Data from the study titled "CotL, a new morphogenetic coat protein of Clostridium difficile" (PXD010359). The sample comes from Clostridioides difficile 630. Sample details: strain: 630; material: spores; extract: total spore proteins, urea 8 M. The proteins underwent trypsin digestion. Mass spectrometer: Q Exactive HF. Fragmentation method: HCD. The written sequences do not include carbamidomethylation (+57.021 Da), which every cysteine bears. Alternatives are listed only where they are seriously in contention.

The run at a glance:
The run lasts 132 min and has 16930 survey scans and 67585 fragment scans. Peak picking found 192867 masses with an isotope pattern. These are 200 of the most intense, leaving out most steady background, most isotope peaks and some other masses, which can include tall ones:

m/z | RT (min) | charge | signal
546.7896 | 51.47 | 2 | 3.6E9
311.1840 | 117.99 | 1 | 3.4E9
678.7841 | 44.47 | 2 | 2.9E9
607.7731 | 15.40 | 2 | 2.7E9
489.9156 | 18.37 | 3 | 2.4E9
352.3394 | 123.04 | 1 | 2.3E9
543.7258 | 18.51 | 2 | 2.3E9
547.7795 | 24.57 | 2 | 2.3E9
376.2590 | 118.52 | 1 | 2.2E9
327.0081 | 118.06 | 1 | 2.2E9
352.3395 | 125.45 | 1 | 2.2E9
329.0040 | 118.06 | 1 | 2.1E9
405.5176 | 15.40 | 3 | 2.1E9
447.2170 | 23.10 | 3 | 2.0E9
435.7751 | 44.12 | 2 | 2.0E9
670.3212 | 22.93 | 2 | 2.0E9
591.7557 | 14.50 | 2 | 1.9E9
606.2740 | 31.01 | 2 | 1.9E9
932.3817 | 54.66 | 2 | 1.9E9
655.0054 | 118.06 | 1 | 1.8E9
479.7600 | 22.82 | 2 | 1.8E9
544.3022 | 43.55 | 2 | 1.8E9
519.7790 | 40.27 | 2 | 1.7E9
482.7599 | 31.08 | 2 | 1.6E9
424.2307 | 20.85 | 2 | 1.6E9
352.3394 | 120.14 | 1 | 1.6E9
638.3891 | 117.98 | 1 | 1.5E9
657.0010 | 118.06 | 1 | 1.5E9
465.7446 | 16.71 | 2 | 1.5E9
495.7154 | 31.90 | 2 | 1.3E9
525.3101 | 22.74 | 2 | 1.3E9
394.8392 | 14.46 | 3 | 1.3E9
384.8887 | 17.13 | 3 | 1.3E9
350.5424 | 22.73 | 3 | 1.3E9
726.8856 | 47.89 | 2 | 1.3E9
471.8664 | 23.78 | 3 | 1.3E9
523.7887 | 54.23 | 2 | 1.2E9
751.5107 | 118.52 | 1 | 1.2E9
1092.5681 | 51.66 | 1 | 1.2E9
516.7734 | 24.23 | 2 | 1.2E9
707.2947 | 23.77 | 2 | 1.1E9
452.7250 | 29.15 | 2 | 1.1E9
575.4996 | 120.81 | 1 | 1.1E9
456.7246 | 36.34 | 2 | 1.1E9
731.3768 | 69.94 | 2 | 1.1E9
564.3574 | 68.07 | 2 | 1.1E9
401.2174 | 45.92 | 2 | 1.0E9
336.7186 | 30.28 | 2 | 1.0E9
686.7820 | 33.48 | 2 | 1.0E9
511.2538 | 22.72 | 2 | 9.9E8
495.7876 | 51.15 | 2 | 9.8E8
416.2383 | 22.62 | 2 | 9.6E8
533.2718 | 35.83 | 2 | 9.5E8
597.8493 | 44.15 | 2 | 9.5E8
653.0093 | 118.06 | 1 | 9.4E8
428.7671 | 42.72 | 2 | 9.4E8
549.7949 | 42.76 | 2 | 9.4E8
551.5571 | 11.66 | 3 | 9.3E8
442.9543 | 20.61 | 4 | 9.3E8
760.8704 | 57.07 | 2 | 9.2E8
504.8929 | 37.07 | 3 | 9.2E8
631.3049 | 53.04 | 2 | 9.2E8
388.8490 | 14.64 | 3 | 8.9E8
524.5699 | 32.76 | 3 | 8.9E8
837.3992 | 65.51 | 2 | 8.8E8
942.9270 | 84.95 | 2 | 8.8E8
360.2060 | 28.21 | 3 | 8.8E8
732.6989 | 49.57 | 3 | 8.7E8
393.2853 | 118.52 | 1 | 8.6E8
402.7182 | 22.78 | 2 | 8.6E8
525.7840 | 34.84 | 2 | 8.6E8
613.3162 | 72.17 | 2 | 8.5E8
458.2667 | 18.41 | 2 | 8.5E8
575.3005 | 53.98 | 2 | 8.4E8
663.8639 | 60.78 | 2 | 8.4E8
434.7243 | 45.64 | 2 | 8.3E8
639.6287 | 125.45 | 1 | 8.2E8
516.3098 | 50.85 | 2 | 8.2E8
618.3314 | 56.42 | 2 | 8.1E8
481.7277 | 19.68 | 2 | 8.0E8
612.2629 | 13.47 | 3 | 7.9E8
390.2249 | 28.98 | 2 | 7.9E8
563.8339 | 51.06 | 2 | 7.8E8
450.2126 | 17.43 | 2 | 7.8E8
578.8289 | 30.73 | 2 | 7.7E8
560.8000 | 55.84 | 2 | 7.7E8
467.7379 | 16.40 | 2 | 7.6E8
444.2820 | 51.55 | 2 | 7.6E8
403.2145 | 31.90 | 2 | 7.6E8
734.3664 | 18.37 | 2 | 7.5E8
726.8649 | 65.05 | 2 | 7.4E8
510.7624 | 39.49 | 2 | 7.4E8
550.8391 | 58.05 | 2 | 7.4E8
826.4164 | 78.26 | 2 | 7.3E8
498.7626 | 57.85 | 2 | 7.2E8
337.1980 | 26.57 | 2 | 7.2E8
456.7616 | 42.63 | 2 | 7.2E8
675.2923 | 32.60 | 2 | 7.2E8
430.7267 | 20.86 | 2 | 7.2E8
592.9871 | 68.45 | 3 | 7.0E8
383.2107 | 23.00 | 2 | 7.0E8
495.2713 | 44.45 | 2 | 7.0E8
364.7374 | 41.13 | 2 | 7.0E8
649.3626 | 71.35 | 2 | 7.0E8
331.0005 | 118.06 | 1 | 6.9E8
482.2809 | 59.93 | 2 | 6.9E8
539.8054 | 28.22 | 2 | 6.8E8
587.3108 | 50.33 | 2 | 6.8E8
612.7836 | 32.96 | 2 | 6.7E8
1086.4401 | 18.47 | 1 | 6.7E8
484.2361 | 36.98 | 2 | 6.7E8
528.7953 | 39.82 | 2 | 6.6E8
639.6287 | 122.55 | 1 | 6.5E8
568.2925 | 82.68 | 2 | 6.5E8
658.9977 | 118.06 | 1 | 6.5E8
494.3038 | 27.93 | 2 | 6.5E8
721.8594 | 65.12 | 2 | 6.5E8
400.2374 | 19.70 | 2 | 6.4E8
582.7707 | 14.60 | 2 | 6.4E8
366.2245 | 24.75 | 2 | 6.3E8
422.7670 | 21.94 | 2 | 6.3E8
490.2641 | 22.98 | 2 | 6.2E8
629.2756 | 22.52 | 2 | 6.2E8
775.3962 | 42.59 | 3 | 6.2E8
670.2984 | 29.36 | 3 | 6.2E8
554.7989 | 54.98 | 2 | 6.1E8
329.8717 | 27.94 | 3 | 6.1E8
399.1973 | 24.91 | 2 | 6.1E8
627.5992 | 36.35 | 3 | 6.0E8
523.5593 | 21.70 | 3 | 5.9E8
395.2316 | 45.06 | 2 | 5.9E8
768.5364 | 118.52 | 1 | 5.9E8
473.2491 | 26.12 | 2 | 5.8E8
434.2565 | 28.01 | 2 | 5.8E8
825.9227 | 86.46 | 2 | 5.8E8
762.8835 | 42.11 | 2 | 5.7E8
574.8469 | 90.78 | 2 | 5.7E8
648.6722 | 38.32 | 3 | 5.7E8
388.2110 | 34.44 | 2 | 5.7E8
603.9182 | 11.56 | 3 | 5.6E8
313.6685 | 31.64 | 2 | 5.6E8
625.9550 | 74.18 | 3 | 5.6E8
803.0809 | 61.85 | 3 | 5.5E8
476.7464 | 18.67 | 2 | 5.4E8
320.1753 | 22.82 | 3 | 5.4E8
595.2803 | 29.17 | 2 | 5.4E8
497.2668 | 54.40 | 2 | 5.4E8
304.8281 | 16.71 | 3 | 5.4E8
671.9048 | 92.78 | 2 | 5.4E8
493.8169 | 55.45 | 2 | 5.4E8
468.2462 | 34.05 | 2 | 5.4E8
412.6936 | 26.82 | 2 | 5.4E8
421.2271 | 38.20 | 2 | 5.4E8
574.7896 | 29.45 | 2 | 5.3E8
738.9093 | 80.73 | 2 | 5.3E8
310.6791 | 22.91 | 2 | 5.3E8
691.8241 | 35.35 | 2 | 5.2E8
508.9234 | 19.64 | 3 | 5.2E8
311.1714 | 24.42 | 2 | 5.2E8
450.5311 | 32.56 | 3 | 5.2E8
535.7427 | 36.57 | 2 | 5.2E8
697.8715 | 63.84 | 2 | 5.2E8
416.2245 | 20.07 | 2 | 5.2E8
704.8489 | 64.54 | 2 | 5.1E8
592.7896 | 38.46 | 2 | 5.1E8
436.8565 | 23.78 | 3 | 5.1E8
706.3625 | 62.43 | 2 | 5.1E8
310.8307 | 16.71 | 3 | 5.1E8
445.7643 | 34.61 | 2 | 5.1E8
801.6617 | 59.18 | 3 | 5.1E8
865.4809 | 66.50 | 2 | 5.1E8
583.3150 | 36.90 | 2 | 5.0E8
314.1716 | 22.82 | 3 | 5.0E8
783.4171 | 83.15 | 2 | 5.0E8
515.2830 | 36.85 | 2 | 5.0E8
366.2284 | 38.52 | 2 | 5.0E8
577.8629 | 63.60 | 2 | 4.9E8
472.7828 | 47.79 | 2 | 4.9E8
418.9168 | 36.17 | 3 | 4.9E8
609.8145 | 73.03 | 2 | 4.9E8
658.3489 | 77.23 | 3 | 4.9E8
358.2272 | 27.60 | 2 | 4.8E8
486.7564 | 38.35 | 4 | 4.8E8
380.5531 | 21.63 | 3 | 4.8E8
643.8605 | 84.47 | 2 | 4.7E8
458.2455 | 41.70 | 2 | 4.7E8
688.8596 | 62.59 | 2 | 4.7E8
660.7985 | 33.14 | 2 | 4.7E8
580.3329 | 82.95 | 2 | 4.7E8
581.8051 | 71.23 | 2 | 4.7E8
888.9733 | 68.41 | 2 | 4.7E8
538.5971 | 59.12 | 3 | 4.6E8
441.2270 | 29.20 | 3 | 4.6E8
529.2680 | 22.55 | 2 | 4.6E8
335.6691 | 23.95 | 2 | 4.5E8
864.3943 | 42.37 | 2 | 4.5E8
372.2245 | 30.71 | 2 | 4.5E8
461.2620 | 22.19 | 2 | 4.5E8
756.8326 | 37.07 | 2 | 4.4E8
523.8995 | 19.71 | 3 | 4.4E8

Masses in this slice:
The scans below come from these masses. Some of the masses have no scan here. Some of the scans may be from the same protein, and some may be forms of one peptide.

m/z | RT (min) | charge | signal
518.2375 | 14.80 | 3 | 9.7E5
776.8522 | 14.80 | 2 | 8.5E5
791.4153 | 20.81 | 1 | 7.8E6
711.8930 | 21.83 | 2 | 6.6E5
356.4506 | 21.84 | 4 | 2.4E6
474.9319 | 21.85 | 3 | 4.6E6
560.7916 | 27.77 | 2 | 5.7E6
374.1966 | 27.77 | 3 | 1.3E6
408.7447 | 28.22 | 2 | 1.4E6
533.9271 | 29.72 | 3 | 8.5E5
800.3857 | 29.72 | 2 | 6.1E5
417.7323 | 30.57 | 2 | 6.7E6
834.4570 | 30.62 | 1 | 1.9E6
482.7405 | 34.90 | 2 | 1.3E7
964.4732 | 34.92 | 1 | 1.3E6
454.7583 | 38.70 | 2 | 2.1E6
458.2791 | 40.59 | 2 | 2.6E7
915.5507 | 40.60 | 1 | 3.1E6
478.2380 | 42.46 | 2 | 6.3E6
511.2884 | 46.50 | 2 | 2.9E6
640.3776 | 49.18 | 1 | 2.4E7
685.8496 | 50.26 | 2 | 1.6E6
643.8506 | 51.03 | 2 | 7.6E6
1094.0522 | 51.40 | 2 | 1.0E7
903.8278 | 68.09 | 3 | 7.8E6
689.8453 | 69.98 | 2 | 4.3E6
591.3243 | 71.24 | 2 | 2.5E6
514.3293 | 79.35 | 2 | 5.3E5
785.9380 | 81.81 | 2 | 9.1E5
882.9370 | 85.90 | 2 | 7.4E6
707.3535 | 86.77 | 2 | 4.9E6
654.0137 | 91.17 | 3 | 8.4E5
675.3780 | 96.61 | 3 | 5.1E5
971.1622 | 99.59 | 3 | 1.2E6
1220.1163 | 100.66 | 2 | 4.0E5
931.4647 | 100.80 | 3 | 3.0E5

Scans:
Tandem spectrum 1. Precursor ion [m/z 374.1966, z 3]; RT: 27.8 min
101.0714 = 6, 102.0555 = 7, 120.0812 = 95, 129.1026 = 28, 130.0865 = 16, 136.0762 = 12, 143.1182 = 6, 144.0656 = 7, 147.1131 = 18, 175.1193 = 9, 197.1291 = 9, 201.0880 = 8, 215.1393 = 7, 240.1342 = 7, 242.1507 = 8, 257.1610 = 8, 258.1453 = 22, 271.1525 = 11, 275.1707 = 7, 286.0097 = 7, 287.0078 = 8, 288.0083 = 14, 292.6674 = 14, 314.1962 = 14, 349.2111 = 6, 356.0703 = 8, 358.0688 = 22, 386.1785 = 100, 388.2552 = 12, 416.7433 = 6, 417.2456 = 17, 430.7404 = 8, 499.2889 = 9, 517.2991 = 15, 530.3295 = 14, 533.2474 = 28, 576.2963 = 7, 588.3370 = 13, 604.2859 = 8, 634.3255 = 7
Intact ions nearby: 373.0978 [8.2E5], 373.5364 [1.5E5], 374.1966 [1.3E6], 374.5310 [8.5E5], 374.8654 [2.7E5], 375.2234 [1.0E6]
Peptide call: RNDFAELQK
Estimated probability: 99%
Peak labels:
  101.0714 immonium Q
  102.0555 immonium E
  120.0812 immonium F
  129.1026 y1-H2O
  130.0865 y1-NH3
  147.1131 y1
  201.0880 internal AE
  242.1507 internal LQ
  257.1610 y2-H2O
  258.1453 y2-NH3
  271.1525 b2
  275.1707 y2
  386.1785 b3
  388.2552 y3
  499.2889 y4-H2O
  517.2991 y4
  533.2474 b4
  588.3370 y5
  604.2859 b5

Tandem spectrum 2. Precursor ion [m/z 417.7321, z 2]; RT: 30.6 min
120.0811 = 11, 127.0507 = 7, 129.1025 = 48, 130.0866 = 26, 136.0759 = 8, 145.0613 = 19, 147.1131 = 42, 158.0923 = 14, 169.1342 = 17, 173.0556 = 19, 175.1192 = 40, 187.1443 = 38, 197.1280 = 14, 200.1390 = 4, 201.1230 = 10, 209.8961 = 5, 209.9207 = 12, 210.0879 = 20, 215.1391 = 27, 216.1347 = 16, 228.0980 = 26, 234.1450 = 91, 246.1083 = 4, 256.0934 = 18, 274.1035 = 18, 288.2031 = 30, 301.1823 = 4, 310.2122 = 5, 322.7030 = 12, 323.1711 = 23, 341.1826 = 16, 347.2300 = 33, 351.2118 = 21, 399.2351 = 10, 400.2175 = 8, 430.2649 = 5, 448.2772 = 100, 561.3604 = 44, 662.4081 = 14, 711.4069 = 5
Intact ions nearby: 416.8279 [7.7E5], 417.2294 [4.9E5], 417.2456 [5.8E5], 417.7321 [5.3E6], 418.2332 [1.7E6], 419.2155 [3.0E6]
Peptide call: DGTITLSK
Estimated probability: 99%
Peak labels:
  129.1025 y1-H2O
  130.0866 y1-NH3
  145.0613 a2
  147.1131 y1
  173.0556 b2
  187.1443 internal TI-CO
  197.1280 internal TI-H2O
  201.1230 internal LS
  215.1391 internal TI
  216.1347 y2-H2O
  234.1450 y2
  246.1083 a3
  256.0934 b3-H2O
  274.1035 b3
  322.7030 y6-H2O++
  347.2300 y3
  351.2118 y7-H2O++
  430.2649 y4-H2O
  448.2772 y4
  561.3604 y5
  662.4081 y6

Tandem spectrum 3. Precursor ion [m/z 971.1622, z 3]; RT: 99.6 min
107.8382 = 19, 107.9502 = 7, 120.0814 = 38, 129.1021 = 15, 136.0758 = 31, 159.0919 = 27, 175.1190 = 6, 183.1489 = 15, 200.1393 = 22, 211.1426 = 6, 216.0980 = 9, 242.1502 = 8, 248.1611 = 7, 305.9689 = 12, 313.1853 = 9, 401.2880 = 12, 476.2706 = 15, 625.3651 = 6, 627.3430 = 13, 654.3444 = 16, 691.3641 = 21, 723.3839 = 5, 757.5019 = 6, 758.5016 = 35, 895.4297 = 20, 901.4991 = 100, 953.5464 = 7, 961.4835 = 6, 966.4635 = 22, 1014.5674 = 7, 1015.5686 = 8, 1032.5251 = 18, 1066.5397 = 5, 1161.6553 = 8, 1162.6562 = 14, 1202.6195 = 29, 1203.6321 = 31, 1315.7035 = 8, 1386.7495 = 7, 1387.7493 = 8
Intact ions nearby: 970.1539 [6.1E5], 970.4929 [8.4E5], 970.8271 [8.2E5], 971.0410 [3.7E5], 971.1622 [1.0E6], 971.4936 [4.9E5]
Peptide call: NIDKGVFANYNTYTFFIPISQLDTK picked at isotope +2
Estimated probability: 75%
Other candidates: NIDKGVFANYN(deam)TYTFFIPISQLDTK picked at isotope +1 (prob. 10%); NIDKGVFAN(deam)YNTYTFFIPISQLDTK picked at isotope +1 (prob. 5%)
A deamidated peptide is hard to tell from a heavier isotope of the unmodified one.
Peak labels, taking the likeliest candidate:
  120.0814 immonium F
  129.1021 y1-H2O
  136.0758 immonium Y
  200.1393 a2
  248.1611 y2
  476.2706 y4
  627.3430 b6
  654.3444 internal PISQLD
  691.3641 y6
  901.4991 y8
  1014.5674 y9
  1015.5686 y9 isotope
  1161.6553 y10
  1162.6562 y10 isotope

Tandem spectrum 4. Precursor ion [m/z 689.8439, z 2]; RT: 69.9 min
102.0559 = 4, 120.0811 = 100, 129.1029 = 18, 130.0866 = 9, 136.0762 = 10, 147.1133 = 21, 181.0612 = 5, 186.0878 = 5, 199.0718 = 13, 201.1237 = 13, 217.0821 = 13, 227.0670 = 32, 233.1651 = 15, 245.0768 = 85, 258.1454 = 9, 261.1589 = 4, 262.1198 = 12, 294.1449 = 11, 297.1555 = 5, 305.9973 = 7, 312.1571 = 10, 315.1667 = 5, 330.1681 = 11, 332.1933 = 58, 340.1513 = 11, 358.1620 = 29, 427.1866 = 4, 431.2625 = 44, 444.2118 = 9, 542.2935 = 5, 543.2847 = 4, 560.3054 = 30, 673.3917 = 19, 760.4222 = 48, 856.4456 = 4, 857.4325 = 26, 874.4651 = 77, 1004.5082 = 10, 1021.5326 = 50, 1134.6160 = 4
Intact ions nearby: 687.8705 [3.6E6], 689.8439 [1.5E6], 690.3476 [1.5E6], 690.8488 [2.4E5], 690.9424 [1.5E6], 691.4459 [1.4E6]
Peptide call: EDLFNSLEVGQK
Estimated probability: 99%
Peak labels:
  102.0559 a1
  120.0811 immonium F
  129.1029 y1-H2O
  130.0866 y1-NH3
  147.1133 y1
  186.0878 internal GQ
  201.1237 internal SL
  217.0821 a2
  227.0670 b2-H2O
  233.1651 internal LF-CO
  245.0768 b2
  258.1454 y2-NH3
  261.1589 internal LF
  262.1198 internal FN
  315.1667 y3-NH3
  330.1681 a3
  332.1933 y3
  340.1513 b3-H2O
  358.1620 b3
  431.2625 y4
  444.2118 internal NSLE
  542.2935 y5-H2O
  543.2847 y5-NH3
  560.3054 y5
  673.3917 y6
  760.4222 y7
  857.4325 y8-NH3
  874.4651 y8
  1004.5082 y9-NH3
  1021.5326 y9
  1134.6160 y10

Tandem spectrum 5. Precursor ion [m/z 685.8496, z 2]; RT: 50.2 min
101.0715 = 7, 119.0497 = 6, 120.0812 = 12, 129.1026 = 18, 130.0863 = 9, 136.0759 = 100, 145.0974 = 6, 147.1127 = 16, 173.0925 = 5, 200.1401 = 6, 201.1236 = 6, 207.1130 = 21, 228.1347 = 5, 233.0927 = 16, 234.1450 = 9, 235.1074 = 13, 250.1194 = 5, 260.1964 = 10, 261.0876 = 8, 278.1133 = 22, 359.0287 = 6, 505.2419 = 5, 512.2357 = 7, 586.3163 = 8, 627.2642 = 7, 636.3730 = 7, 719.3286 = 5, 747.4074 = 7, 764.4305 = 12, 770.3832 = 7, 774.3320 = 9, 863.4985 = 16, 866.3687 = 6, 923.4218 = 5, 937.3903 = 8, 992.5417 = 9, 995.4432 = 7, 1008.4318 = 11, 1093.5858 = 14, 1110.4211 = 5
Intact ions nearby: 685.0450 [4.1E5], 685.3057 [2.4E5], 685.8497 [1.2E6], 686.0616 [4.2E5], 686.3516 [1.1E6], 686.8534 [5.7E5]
Peptide call: YNTEVQNYVIK
Estimated probability: 99%
Peak labels:
  101.0715 immonium Q
  129.1026 y1-H2O
  130.0863 y1-NH3
  136.0759 immonium Y
  147.1127 y1
  200.1401 internal VQ-CO
  228.1347 internal VQ
  250.1194 a2
  260.1964 y2
  261.0876 b2-NH3
  278.1133 b2
  505.2419 internal VQNY
  636.3730 y5
  747.4074 y6-NH3
  764.4305 y6
  863.4985 y7
  992.5417 y8
  1093.5858 y9

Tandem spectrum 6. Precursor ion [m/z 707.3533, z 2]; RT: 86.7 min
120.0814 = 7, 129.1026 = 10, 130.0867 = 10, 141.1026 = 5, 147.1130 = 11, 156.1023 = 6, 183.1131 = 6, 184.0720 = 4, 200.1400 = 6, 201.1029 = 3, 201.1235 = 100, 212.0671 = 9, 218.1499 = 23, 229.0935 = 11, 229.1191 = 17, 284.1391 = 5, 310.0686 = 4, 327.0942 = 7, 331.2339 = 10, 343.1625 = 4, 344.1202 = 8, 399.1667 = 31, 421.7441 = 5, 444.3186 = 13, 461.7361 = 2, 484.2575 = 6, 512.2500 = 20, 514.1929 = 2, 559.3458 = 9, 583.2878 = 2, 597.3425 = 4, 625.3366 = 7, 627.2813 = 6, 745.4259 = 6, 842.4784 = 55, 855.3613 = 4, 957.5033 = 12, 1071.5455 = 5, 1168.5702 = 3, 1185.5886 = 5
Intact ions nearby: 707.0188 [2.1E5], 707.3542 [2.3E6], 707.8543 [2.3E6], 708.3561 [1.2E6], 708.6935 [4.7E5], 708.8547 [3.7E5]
Peptide call: DINNDPWDLIAK
Estimated probability: 99%
Peak labels:
  129.1026 y1-H2O
  130.0867 y1-NH3
  147.1130 y1
  200.1400 y2-H2O
  201.1235 a2
  218.1499 y2
  229.0935 internal NN
  229.1191 b2
  284.1391 internal PW
  331.2339 y3
  343.1625 b3
  344.1202 internal NND
  399.1667 internal DPW
  421.7441 y7++
  444.3186 y4
  512.2500 internal PWDL
  514.1929 internal DPWD
  559.3458 y5
  625.3366 internal PWDLI
  745.4259 y6
  842.4784 y7
  855.3613 b7
  957.5033 y8
  1071.5455 y9
  1168.5702 y10-NH3
  1185.5886 y10

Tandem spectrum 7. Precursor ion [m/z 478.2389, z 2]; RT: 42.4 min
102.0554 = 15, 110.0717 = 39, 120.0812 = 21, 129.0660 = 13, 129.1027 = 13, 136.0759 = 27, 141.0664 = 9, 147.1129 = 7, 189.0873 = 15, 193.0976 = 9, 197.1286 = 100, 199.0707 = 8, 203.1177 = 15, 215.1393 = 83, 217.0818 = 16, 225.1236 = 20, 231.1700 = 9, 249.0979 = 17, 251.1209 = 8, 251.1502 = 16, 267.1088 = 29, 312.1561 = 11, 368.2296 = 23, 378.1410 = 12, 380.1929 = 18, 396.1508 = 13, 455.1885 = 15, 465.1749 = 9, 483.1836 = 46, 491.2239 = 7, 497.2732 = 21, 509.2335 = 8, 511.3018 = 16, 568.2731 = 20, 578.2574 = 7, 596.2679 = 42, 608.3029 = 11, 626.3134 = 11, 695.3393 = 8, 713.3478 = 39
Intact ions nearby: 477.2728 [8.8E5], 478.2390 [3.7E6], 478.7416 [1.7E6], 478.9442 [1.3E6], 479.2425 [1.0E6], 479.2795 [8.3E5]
Peptide call: ELSEEHLV
Estimated probability: 99%
Peak labels:
  102.0554 a1
  110.0717 immonium H
  215.1393 a2
  225.1236 b2-H2O
  231.1700 y2
  312.1561 b3-H2O
  368.2296 y3
  378.1410 internal EEH-H2O
  380.1929 internal EHL
  396.1508 internal EEH
  483.1836 internal SEEH
  497.2732 y4
  509.2335 internal EEHL
  608.3029 y5-H2O
  626.3134 y5
  695.3393 y6-H2O
  713.3478 y6

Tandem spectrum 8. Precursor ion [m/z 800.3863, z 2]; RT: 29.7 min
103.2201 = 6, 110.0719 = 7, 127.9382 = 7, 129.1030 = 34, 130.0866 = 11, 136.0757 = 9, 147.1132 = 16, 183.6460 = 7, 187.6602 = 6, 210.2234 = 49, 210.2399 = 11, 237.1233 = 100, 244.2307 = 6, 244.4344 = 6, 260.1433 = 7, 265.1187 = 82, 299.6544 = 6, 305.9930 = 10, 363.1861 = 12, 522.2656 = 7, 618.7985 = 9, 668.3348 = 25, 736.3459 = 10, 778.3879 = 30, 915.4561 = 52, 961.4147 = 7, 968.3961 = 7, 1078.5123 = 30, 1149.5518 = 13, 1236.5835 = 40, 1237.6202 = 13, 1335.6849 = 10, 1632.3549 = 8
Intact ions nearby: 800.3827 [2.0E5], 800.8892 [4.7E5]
Peptide call: TYVSAYHSTNLSEK
Estimated probability: 99%
Peak labels:
  110.0719 immonium H
  129.1030 y1-H2O
  130.0866 y1-NH3
  136.0757 immonium Y
  147.1132 y1
  237.1233 a2
  265.1187 b2
  363.1861 y3
  522.2656 b5
  618.7985 y11++
  668.3348 y12++
  778.3879 y7
  915.4561 y8
  1078.5123 y9
  1149.5518 y10
  1236.5835 y11

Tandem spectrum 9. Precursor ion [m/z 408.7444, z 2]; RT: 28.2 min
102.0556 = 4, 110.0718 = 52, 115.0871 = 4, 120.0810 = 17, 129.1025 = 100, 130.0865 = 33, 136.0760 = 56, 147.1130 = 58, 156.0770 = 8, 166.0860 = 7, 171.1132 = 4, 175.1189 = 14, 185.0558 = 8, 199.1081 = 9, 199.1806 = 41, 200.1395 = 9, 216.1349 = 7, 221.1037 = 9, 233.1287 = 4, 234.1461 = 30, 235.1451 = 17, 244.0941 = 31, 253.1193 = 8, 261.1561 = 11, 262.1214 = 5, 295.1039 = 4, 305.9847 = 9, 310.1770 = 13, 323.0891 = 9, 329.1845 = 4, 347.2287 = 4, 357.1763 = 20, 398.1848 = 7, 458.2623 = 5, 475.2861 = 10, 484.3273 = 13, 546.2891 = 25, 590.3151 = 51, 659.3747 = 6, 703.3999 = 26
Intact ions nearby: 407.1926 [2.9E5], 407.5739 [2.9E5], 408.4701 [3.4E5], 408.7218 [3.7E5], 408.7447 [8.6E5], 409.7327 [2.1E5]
Peptide call: IIDQISK
Estimated probability: 99%
Peak labels:
  129.1025 y1-H2O
  130.0865 y1-NH3
  147.1130 y1
  199.1806 a2
  216.1349 y2-H2O
  234.1461 y2
  329.1845 internal QIS
  347.2287 y3
  357.1763 internal IDQ
  458.2623 y4-NH3
  475.2861 y4
  590.3151 y5
  703.3999 y6

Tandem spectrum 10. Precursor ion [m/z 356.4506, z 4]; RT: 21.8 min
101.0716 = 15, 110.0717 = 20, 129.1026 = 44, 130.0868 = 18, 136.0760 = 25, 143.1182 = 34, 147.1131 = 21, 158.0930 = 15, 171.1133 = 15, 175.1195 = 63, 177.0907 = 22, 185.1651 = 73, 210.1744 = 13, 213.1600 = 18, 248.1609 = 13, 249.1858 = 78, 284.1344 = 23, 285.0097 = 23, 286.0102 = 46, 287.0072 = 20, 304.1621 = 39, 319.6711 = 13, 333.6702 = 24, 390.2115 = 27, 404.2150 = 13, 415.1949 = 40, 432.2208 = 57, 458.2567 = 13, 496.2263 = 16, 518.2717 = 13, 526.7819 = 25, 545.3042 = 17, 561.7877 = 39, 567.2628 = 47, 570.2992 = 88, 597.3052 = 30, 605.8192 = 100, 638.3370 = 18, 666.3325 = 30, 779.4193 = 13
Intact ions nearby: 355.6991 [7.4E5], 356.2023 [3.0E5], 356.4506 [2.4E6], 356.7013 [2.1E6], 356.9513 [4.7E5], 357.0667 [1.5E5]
Peptide call: LVASHRDVLQER
Estimated probability: 99%
Peak labels:
  101.0716 immonium Q
  110.0717 immonium H
  143.1182 internal VA-CO
  158.0930 y1-NH3
  171.1133 internal VA
  175.1195 y1
  185.1651 a2
  213.1600 b2
  304.1621 y2
  390.2115 b7++
  404.2150 y10+++
  415.1949 y3-NH3
  432.2208 y3
  458.2567 y7++
  496.2263 internal SHRD
  518.2717 y8-NH3++
  526.7819 y8++
  545.3042 y4
  561.7877 y9-NH3++
  570.2992 y9++
  597.3052 y10-NH3++
  605.8192 y10++
  779.4193 b7

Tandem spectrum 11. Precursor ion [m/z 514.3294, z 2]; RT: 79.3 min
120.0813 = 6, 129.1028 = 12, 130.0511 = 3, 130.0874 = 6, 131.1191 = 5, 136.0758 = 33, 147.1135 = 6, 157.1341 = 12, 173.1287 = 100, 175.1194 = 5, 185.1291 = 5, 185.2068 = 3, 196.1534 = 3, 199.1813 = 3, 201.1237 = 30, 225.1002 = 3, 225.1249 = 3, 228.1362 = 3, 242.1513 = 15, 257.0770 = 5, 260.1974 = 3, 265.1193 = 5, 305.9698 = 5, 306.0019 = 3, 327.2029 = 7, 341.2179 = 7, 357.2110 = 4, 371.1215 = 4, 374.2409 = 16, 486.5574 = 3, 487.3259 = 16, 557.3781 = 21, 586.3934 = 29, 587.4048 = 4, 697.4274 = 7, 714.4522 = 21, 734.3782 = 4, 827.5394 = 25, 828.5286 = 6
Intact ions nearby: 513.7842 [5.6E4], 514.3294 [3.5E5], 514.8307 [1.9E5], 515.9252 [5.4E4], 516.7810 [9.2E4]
Peptide call: SILQVINLK
Estimated probability: 99%
Peak labels:
  129.1028 y1-H2O
  130.0874 y1-NH3
  147.1135 y1
  173.1287 a2
  201.1237 b2
  228.1362 internal QV
  242.1513 internal LQ
  260.1974 y2
  327.2029 internal VIN
  341.2179 internal LQV
  357.2110 y3-NH3
  374.2409 y3
  487.3259 y4
  586.3934 y5
  697.4274 y6-NH3
  714.4522 y6
  827.5394 y7

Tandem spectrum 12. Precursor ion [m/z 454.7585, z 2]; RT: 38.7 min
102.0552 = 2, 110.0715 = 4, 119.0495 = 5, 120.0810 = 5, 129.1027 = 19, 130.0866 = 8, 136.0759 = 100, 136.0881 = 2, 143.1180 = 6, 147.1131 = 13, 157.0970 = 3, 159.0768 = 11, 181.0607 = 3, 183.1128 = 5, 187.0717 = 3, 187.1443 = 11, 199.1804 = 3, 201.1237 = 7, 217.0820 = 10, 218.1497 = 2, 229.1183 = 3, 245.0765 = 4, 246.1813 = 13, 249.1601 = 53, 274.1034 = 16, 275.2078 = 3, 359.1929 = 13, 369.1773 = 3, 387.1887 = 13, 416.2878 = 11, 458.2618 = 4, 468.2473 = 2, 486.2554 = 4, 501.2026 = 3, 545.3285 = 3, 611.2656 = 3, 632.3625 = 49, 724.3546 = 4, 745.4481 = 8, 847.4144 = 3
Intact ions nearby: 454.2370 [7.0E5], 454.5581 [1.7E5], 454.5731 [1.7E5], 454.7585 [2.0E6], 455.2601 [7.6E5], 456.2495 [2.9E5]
Peptide call: YISEGLVK
Estimated probability: 99%
Peak labels:
  102.0552 immonium E
  129.1027 y1-H2O
  130.0866 y1-NH3
  136.0759 immonium Y
  147.1131 y1
  159.0768 internal EG-CO
  183.1128 internal IS-H2O
  187.0717 internal EG
  201.1237 internal IS
  217.0820 internal SE
  246.1813 y2
  249.1601 a2
  274.1034 internal SEG
  387.1887 internal ISEG
  416.2878 y4
  545.3285 y5
  632.3625 y6
  745.4481 y7

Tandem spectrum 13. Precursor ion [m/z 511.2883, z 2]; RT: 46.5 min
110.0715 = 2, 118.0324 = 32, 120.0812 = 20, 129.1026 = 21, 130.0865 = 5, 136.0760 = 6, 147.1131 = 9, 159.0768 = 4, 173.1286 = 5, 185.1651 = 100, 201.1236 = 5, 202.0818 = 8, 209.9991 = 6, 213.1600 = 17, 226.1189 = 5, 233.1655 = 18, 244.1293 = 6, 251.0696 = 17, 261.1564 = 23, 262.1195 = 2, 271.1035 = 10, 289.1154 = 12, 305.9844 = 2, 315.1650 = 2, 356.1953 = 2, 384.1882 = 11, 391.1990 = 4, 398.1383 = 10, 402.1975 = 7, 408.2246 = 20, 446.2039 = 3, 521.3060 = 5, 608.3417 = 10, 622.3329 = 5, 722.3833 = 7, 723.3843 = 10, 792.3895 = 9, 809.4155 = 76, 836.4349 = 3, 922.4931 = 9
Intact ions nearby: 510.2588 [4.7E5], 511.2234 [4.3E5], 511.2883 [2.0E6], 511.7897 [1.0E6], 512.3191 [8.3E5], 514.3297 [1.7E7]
Peptide call: VISNSLFNK
Estimated probability: 99%
Peak labels:
  120.0812 immonium F
  129.1026 y1-H2O
  130.0865 y1-NH3
  147.1131 y1
  173.1286 internal IS-CO
  185.1651 a2
  201.1236 internal IS
  202.0818 internal SN
  213.1600 b2
  244.1293 y2-NH3
  261.1564 y2
  262.1195 internal FN
  271.1035 internal SNS-H2O
  289.1154 internal SNS
  315.1650 internal ISN
  391.1990 y3-NH3
  402.1975 internal ISNS
  408.2246 y3
  521.3060 y4
  608.3417 y5
  722.3833 y6
  792.3895 y7-NH3
  809.4155 y7
  922.4931 y8

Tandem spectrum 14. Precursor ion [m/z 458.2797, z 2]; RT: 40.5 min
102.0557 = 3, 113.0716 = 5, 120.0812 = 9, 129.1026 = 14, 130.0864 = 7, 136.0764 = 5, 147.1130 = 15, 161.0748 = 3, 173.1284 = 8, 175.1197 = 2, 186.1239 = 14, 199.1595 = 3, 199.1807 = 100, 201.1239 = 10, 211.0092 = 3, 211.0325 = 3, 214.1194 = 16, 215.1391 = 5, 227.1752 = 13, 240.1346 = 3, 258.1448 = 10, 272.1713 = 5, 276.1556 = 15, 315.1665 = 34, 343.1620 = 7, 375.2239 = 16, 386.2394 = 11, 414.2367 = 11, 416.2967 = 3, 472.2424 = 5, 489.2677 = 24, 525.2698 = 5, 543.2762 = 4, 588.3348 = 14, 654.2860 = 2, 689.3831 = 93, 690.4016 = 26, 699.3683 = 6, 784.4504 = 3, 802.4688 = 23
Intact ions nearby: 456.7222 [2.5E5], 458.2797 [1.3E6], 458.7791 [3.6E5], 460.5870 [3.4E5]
Peptide call: IITVNVEK
Estimated probability: 99%
Peak labels:
  102.0557 immonium E
  129.1026 y1-H2O
  130.0864 y1-NH3
  147.1130 y1
  173.1284 internal TV-CO
  186.1239 internal VN-CO
  199.1807 a2
  201.1239 internal TV
  214.1194 internal VN
  215.1391 internal IT
  227.1752 b2
  258.1448 y2-H2O
  276.1556 y2
  315.1665 internal TVN
  343.1620 internal NVE
  375.2239 y3
  414.2367 internal TVNV
  472.2424 y4-NH3
  489.2677 y4
  588.3348 y5
  689.3831 y6
  784.4504 y7-H2O
  802.4688 y7

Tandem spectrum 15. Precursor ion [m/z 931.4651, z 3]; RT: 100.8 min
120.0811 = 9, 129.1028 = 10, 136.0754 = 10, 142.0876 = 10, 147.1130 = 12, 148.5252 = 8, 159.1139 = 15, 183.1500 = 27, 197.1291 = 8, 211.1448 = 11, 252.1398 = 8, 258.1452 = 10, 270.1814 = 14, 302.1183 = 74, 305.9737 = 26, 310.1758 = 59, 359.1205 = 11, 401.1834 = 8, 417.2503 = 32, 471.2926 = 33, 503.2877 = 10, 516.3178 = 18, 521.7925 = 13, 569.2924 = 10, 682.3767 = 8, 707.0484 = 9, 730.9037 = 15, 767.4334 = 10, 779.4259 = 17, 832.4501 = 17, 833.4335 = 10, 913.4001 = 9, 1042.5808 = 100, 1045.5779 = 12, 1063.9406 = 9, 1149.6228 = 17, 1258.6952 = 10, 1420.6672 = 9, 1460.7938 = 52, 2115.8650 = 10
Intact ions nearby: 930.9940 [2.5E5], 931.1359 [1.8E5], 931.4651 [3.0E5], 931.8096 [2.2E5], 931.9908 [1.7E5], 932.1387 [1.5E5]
Peptide call: NDEVQ(deam)LGLDYGFDGIIPISELNIEK
Estimated probability: 45%
Other candidates: NDEVQLGLDYGFDGIIPISELNIEK picked at isotope +1 (prob. 10%)
A deamidated peptide is hard to tell from a heavier isotope of the unmodified one.
Peak labels, taking the likeliest candidate:
  120.0811 immonium F
  129.1028 y1-H2O
  136.0754 immonium Y
  147.1130 y1
  258.1452 y2-H2O
  359.1205 b3
  503.2877 y4
  521.7925 y9++
  832.4501 y7
  1042.5808 y9

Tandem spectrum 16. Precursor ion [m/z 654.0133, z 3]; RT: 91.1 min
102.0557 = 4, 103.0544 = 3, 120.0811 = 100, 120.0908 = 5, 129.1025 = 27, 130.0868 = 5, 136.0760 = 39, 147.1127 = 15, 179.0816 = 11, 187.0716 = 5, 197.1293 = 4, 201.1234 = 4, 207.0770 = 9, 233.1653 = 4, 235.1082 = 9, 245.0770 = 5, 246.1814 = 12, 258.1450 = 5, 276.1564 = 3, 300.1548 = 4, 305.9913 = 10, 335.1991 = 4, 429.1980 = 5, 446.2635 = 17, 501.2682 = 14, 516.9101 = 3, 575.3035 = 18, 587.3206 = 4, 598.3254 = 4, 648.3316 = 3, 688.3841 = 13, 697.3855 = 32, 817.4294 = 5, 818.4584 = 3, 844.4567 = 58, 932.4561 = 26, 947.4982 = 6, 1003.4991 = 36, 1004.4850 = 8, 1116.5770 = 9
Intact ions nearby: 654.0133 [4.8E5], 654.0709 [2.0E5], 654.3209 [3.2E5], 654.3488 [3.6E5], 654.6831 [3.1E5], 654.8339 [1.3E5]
Peptide call: SGIKDPVFIADEIEGLEK
Estimated probability: 99%
Peak labels:
  102.0557 immonium E
  120.0811 immonium F
  129.1025 y1-H2O
  130.0868 y1-NH3
  147.1127 y1
  187.0716 internal AD
  197.1293 internal PV
  245.0770 internal DE
  258.1450 b3
  276.1564 y2
  300.1548 internal IAD
  429.1980 internal IADE
  446.2635 y4
  501.2682 b5
  575.3035 y5
  598.3254 b6
  648.3316 precursor-NH3+++
  688.3841 y6
  697.3855 b7
  817.4294 y7
  844.4567 b8
  932.4561 y8
  1003.4991 y9
  1116.5770 y10

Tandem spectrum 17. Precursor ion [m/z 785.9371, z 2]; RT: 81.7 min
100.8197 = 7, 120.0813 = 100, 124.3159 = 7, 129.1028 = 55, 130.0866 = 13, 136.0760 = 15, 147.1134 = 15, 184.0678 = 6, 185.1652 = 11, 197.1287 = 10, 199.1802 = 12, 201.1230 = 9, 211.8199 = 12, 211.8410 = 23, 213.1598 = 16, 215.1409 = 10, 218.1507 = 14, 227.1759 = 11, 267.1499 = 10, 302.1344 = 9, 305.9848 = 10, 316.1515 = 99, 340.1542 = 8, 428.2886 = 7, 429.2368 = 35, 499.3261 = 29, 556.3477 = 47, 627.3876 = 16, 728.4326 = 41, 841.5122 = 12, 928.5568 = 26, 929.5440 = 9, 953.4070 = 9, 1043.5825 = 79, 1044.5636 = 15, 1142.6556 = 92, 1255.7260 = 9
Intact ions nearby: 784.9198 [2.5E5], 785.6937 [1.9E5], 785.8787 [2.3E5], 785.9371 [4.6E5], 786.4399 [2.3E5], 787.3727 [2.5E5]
Peptide call: SDIIVDSITAGPLAAK
Estimated probability: 99%
Peak labels:
  129.1028 y1-H2O
  130.0866 y1-NH3
  147.1134 y1
  185.1652 internal IV-CO
  197.1287 internal IT-H2O
  199.1802 internal II-CO
  201.1230 y2-NH3
  213.1598 internal IV
  215.1409 internal IT
  218.1507 y2
  227.1759 internal II
  302.1344 internal VDS
  316.1515 b3
  429.2368 b4
  499.3261 y5
  556.3477 y6
  627.3876 y7
  728.4326 y8
  841.5122 y9
  928.5568 y10
  1043.5825 y11
  1142.6556 y12
  1255.7260 y13

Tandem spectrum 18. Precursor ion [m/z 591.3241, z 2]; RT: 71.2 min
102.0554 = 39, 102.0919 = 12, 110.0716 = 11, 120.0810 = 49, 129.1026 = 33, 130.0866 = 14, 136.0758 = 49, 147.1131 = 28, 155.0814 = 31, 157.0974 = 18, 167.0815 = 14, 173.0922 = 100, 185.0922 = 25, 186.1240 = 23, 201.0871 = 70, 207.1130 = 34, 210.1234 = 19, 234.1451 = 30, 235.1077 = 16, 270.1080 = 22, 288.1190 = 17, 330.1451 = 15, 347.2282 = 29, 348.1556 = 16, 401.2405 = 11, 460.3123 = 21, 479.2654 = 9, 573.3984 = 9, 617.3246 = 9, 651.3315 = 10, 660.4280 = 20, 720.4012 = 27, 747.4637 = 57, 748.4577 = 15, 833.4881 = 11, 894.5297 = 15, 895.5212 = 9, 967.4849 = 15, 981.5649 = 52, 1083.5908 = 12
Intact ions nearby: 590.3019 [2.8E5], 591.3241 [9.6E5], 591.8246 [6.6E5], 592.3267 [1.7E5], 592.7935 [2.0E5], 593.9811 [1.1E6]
Peptide call: AESFSSILLSK
Estimated probability: 99%
Peak labels:
  102.0554 immonium E
  120.0810 immonium F
  129.1026 y1-H2O
  130.0866 y1-NH3
  147.1131 y1
  173.0922 a2
  201.0871 b2
  207.1130 internal SF-CO
  234.1451 y2
  235.1077 internal SF
  270.1080 b3-H2O
  288.1190 b3
  347.2282 y3
  401.2405 internal SSIL
  460.3123 y4
  573.3984 y5
  660.4280 y6
  747.4637 y7
  894.5297 y8
  981.5649 y9

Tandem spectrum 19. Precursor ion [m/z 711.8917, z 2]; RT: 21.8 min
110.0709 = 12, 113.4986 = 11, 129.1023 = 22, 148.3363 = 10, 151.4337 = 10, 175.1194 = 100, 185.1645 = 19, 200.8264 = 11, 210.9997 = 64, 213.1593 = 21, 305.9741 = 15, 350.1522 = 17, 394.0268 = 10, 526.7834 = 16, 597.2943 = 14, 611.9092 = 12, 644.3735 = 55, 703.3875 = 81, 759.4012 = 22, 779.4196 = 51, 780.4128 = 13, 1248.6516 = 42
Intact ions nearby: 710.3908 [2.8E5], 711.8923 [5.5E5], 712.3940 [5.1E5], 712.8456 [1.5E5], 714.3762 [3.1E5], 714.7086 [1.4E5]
The same neutral mass as scan 10, in a different charge state and at about the same time. Shared peaks include scan 10's b2, b7, y1 and y8++.
Peptide call: LVASHRDVLQER
Estimated probability: 90%
Peak labels:
  110.0709 immonium H
  175.1194 y1
  185.1645 a2
  213.1593 b2
  526.7834 y8++
  644.3735 y5
  703.3875 precursor-NH3++
  759.4012 y6
  779.4196 b7

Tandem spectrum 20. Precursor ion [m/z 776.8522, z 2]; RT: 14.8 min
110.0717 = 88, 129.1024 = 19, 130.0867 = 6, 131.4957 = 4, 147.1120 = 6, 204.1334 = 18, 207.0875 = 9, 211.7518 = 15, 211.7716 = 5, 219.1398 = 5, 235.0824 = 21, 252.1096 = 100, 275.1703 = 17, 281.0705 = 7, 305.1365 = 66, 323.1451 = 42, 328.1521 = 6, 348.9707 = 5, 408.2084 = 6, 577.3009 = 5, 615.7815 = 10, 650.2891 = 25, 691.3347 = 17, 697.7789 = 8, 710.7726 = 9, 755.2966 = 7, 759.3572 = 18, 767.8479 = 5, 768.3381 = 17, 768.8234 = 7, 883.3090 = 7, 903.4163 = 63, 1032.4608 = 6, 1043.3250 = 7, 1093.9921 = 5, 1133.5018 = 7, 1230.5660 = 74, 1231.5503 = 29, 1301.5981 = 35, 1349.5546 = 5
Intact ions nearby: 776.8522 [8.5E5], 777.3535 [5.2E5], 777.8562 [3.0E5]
Peptide call: HNAPTEPDNSGSAAGK
Estimated probability: 99%
Peak labels:
  110.0717 immonium H
  129.1024 y1-H2O
  130.0867 y1-NH3
  147.1120 y1
  204.1334 y2
  235.0824 b2-NH3
  252.1096 b2
  275.1703 y3
  305.1365 b3-H2O
  323.1451 b3
  328.1521 internal PTE
  577.3009 y7
  615.7815 y13++
  650.2891 b6
  691.3347 y8
  767.8479 precursor-H2O++
  768.3381 precursor-NH3++
  903.4163 y10
  1032.4608 y11
  1133.5018 y12
  1230.5660 y13
  1301.5981 y14
  1349.5546 b14

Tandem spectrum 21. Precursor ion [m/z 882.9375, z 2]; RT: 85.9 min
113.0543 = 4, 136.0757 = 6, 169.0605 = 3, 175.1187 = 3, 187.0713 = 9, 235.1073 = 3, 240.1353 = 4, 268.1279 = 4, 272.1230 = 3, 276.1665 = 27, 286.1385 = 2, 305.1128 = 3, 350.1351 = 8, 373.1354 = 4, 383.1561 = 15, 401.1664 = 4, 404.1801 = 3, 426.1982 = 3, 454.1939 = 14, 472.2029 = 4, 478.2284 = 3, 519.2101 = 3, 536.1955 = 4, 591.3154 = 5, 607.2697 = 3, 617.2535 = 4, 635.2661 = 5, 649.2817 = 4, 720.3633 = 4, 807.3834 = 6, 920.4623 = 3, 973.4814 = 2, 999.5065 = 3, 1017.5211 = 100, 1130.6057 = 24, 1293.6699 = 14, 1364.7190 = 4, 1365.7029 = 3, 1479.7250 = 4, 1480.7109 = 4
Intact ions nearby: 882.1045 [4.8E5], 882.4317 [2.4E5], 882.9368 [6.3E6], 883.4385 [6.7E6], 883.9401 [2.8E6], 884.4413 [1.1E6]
Peptide call: EGVDAYLPISELSDTR
Estimated probability: 99%
Peak labels:
  136.0757 immonium Y
  169.0605 b2-H2O
  175.1187 y1
  187.0713 b2
  235.1073 internal AY
  268.1279 b3-H2O
  272.1230 internal GVD
  276.1665 y2
  286.1385 b3
  350.1351 internal DAY
  383.1561 b4-H2O
  401.1664 b4
  454.1939 b5-H2O
  472.2029 b5
  478.2284 y4
  591.3154 y5
  607.2697 a6
  617.2535 b6-H2O
  635.2661 b6
  807.3834 y7
  920.4623 y8
  999.5065 y9-H2O
  1017.5211 y9
  1130.6057 y10
  1293.6699 y11
  1479.7250 y13

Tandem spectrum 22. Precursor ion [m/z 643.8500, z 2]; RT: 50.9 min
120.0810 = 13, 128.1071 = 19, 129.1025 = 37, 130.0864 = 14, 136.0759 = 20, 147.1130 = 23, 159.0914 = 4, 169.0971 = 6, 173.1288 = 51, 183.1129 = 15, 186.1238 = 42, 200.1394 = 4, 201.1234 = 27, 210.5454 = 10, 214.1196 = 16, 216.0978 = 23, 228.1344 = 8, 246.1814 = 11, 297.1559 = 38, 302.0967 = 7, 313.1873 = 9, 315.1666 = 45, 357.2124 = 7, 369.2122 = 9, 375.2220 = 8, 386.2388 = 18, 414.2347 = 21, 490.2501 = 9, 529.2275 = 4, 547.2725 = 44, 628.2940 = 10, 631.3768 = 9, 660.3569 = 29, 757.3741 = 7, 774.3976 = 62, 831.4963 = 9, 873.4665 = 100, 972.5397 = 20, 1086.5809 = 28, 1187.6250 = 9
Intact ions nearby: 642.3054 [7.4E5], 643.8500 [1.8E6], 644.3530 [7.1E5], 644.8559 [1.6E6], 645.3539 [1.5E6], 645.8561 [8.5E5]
Peptide call: VTNVVNIGDEVK
Estimated probability: 99%
Peak labels:
  129.1025 y1-H2O
  130.0864 y1-NH3
  147.1130 y1
  173.1288 a2
  183.1129 b2-H2O
  186.1238 internal NV-CO
  200.1394 internal NI-CO
  201.1234 b2
  214.1196 internal NV
  216.0978 internal TN
  228.1344 internal NI
  246.1814 y2
  297.1559 b3-H2O
  302.0967 internal GDE
  313.1873 internal NVV
  315.1666 b3
  357.2124 y3-H2O
  375.2220 y3
  386.2388 a4
  414.2347 b4
  490.2501 y4
  547.2725 y5
  660.3569 y6
  757.3741 y7-NH3
  774.3976 y7
  873.4665 y8
  972.5397 y9
  1086.5809 y10
  1187.6250 y11

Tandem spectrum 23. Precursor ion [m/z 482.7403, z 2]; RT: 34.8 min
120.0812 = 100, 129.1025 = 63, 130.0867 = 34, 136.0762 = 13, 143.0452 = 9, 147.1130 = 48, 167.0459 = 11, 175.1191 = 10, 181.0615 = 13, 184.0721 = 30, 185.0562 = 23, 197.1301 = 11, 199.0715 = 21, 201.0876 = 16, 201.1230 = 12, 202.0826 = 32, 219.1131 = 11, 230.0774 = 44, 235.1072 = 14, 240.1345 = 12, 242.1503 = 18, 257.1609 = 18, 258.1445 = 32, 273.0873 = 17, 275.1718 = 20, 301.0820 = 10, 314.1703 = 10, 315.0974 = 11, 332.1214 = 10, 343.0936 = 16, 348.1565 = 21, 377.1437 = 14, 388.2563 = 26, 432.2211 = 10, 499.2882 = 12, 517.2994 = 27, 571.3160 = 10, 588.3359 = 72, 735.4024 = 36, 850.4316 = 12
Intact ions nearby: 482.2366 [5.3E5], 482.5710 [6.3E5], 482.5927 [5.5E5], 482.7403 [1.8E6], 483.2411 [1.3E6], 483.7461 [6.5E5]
Relative to scan 1, the neutral mass is about 156.10 Da lighter. Shared peaks include scan 1's y1, y2, y3, y4 and y5. Moved by the same mass: that scan's b3 to 230.0774 (b2 here), b4 to 377.1437 (b3 here).
Peptide call: NDFAELQK
Estimated probability: 99%
Peak labels:
  120.0812 immonium F
  129.1025 y1-H2O
  130.0867 y1-NH3
  147.1130 y1
  201.0876 internal AE
  202.0826 a2
  219.1131 internal FA
  230.0774 b2
  242.1503 internal LQ
  257.1609 y2-H2O
  258.1445 y2-NH3
  275.1718 y2
  314.1703 internal AEL
  348.1565 internal FAE
  377.1437 b3
  388.2563 y3
  499.2882 y4-H2O
  517.2994 y4
  588.3359 y5
  735.4024 y6
  850.4316 y7

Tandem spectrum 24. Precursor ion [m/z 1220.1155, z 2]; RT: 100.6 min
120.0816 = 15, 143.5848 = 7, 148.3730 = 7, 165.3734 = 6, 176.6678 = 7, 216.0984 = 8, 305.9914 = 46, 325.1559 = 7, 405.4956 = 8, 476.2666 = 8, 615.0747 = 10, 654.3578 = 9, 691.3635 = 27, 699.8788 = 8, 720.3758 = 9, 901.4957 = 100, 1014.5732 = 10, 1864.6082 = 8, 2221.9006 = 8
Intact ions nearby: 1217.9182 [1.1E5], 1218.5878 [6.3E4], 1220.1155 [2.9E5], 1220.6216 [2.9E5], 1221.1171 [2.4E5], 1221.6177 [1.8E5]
Peptide call: GVFANYNTYTFFIPISQLDTK
Estimated probability: 60%
Peak labels:
  120.0816 immonium F
  216.0984 internal NT
  476.2666 y4
  691.3635 y6
  901.4957 y8
  1014.5732 y9

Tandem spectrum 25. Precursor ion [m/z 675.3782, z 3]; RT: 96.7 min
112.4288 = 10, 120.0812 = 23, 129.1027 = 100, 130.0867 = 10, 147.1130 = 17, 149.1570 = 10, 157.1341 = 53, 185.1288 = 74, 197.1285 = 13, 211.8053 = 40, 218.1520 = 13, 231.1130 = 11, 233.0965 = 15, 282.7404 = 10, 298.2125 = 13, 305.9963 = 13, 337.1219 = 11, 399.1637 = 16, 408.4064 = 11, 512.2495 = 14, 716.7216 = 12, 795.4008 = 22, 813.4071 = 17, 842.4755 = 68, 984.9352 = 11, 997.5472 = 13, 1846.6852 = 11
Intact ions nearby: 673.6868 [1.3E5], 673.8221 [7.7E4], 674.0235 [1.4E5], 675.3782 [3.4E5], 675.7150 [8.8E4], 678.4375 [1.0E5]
Peptide call: IALALKDINNDPWDLIAK picked at isotope +1
Estimated probability: 85%
Peak labels:
  129.1027 y1-H2O
  130.0867 y1-NH3
  147.1130 y1
  157.1341 a2
  185.1288 b2
  218.1520 y2
  298.2125 b3
  399.1637 internal DPW
  512.2495 internal PWDL
  842.4755 y7

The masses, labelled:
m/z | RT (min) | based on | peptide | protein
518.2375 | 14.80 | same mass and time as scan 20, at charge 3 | HNAPTEPDNSGSAAGK | cwp6
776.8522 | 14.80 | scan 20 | HNAPTEPDNSGSAAGK | cwp6
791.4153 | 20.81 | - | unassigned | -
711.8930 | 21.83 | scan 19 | LVASHRDVLQER | rpsA
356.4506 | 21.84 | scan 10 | LVASHRDVLQER | rpsA
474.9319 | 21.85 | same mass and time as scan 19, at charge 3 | LVASHRDVLQER | rpsA
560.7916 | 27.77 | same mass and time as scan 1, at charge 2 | RNDFAELQK | rpsA
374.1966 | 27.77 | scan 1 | RNDFAELQK | rpsA
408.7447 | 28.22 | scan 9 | IIDQISK | cwp6
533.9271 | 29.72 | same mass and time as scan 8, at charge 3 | TYVSAYHSTNLSEK | cwp6
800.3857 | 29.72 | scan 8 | TYVSAYHSTNLSEK | cwp6
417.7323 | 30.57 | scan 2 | DGTITLSK | rpsA
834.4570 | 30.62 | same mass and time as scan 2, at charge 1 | DGTITLSK | rpsA
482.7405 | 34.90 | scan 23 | NDFAELQK | rpsA
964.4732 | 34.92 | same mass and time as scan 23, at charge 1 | NDFAELQK | rpsA
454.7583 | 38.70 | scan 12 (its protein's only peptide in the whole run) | YISEGLVK | lipM (rests on one peptide)
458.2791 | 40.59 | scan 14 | IITVNVEK | rpsA
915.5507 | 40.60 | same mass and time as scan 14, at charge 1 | IITVNVEK | rpsA
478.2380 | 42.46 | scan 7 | ELSEEHLV | Sodium:alanine symporter (Q186Q3)
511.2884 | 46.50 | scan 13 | VISNSLFNK | Transcriptional regulator, GntR family (Q181P8)
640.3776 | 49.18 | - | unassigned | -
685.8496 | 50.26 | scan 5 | YNTEVQNYVIK | Transcriptional regulator, GntR family (Q181P8)
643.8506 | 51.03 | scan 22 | VTNVVNIGDEVK | rpsA
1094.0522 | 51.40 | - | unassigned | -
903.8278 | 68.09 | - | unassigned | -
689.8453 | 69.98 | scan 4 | EDLFNSLEVGQK | rpsA
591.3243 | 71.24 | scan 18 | AESFSSILLSK | Transcriptional regulator, GntR family (Q181P8)
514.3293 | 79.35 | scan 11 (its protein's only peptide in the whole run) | SILQVINLK | ABC-type transport system, ATP-binding protein (Q187S0) (rests on one peptide)
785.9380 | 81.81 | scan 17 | SDIIVDSITAGPLAAK | cwp6
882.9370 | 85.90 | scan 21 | EGVDAYLPISELSDTR | rpsA
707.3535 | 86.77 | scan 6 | DINNDPWDLIAK | rpsA
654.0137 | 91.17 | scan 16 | SGIKDPVFIADEIEGLEK | Sodium:alanine symporter (Q186Q3)
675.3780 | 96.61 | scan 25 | IALALKDINNDPWDLIAK picked at isotope +1 | rpsA
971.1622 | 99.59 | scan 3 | NIDKGVFANYNTYTFFIPISQLDTK picked at isotope +2 (uncertain) | rpsA
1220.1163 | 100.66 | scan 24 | GVFANYNTYTFFIPISQLDTK (uncertain) | rpsA, if the peptide is right
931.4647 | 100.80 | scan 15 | NDEVQ(deam)LGLDYGFDGIIPISELNIEK (only a guess) | rpsA, if the peptide is right

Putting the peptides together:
- Scans 1, 2, 3, 4, 6, 10, 14, 19, 21, 22, 23 and 25: 11 peptides of 30S ribosomal protein S1 (rpsA, Q18AI4). These scans cover residues 88-95, 101-109, 116-148, 175-186, 225-236, 297-314, 340-355 and 359-370 of its 424 residues. Scans 15 and 24 may belong here too.
- Scans 5, 13 and 18: 3 peptides of Transcriptional regulator, GntR family (CD630_36460, Q181P8). These scans cover residues 70-78, 82-92 and 220-230 of its 233 residues.
- Scans 7 and 16: 2 peptides of Sodium:alanine symporter (CD630_16960, Q186Q3). These scans cover residues 452-469 and 476-483 of its 483 residues.
- Scans 8, 9, 17 and 20: 4 peptides of N-acetylmuramoyl-L-alanine amidase,autolysin cwp6 (cwp6, Q183L9). These scans cover residues 361-367, 408-423, 434-447 and 474-489 of its 675 residues.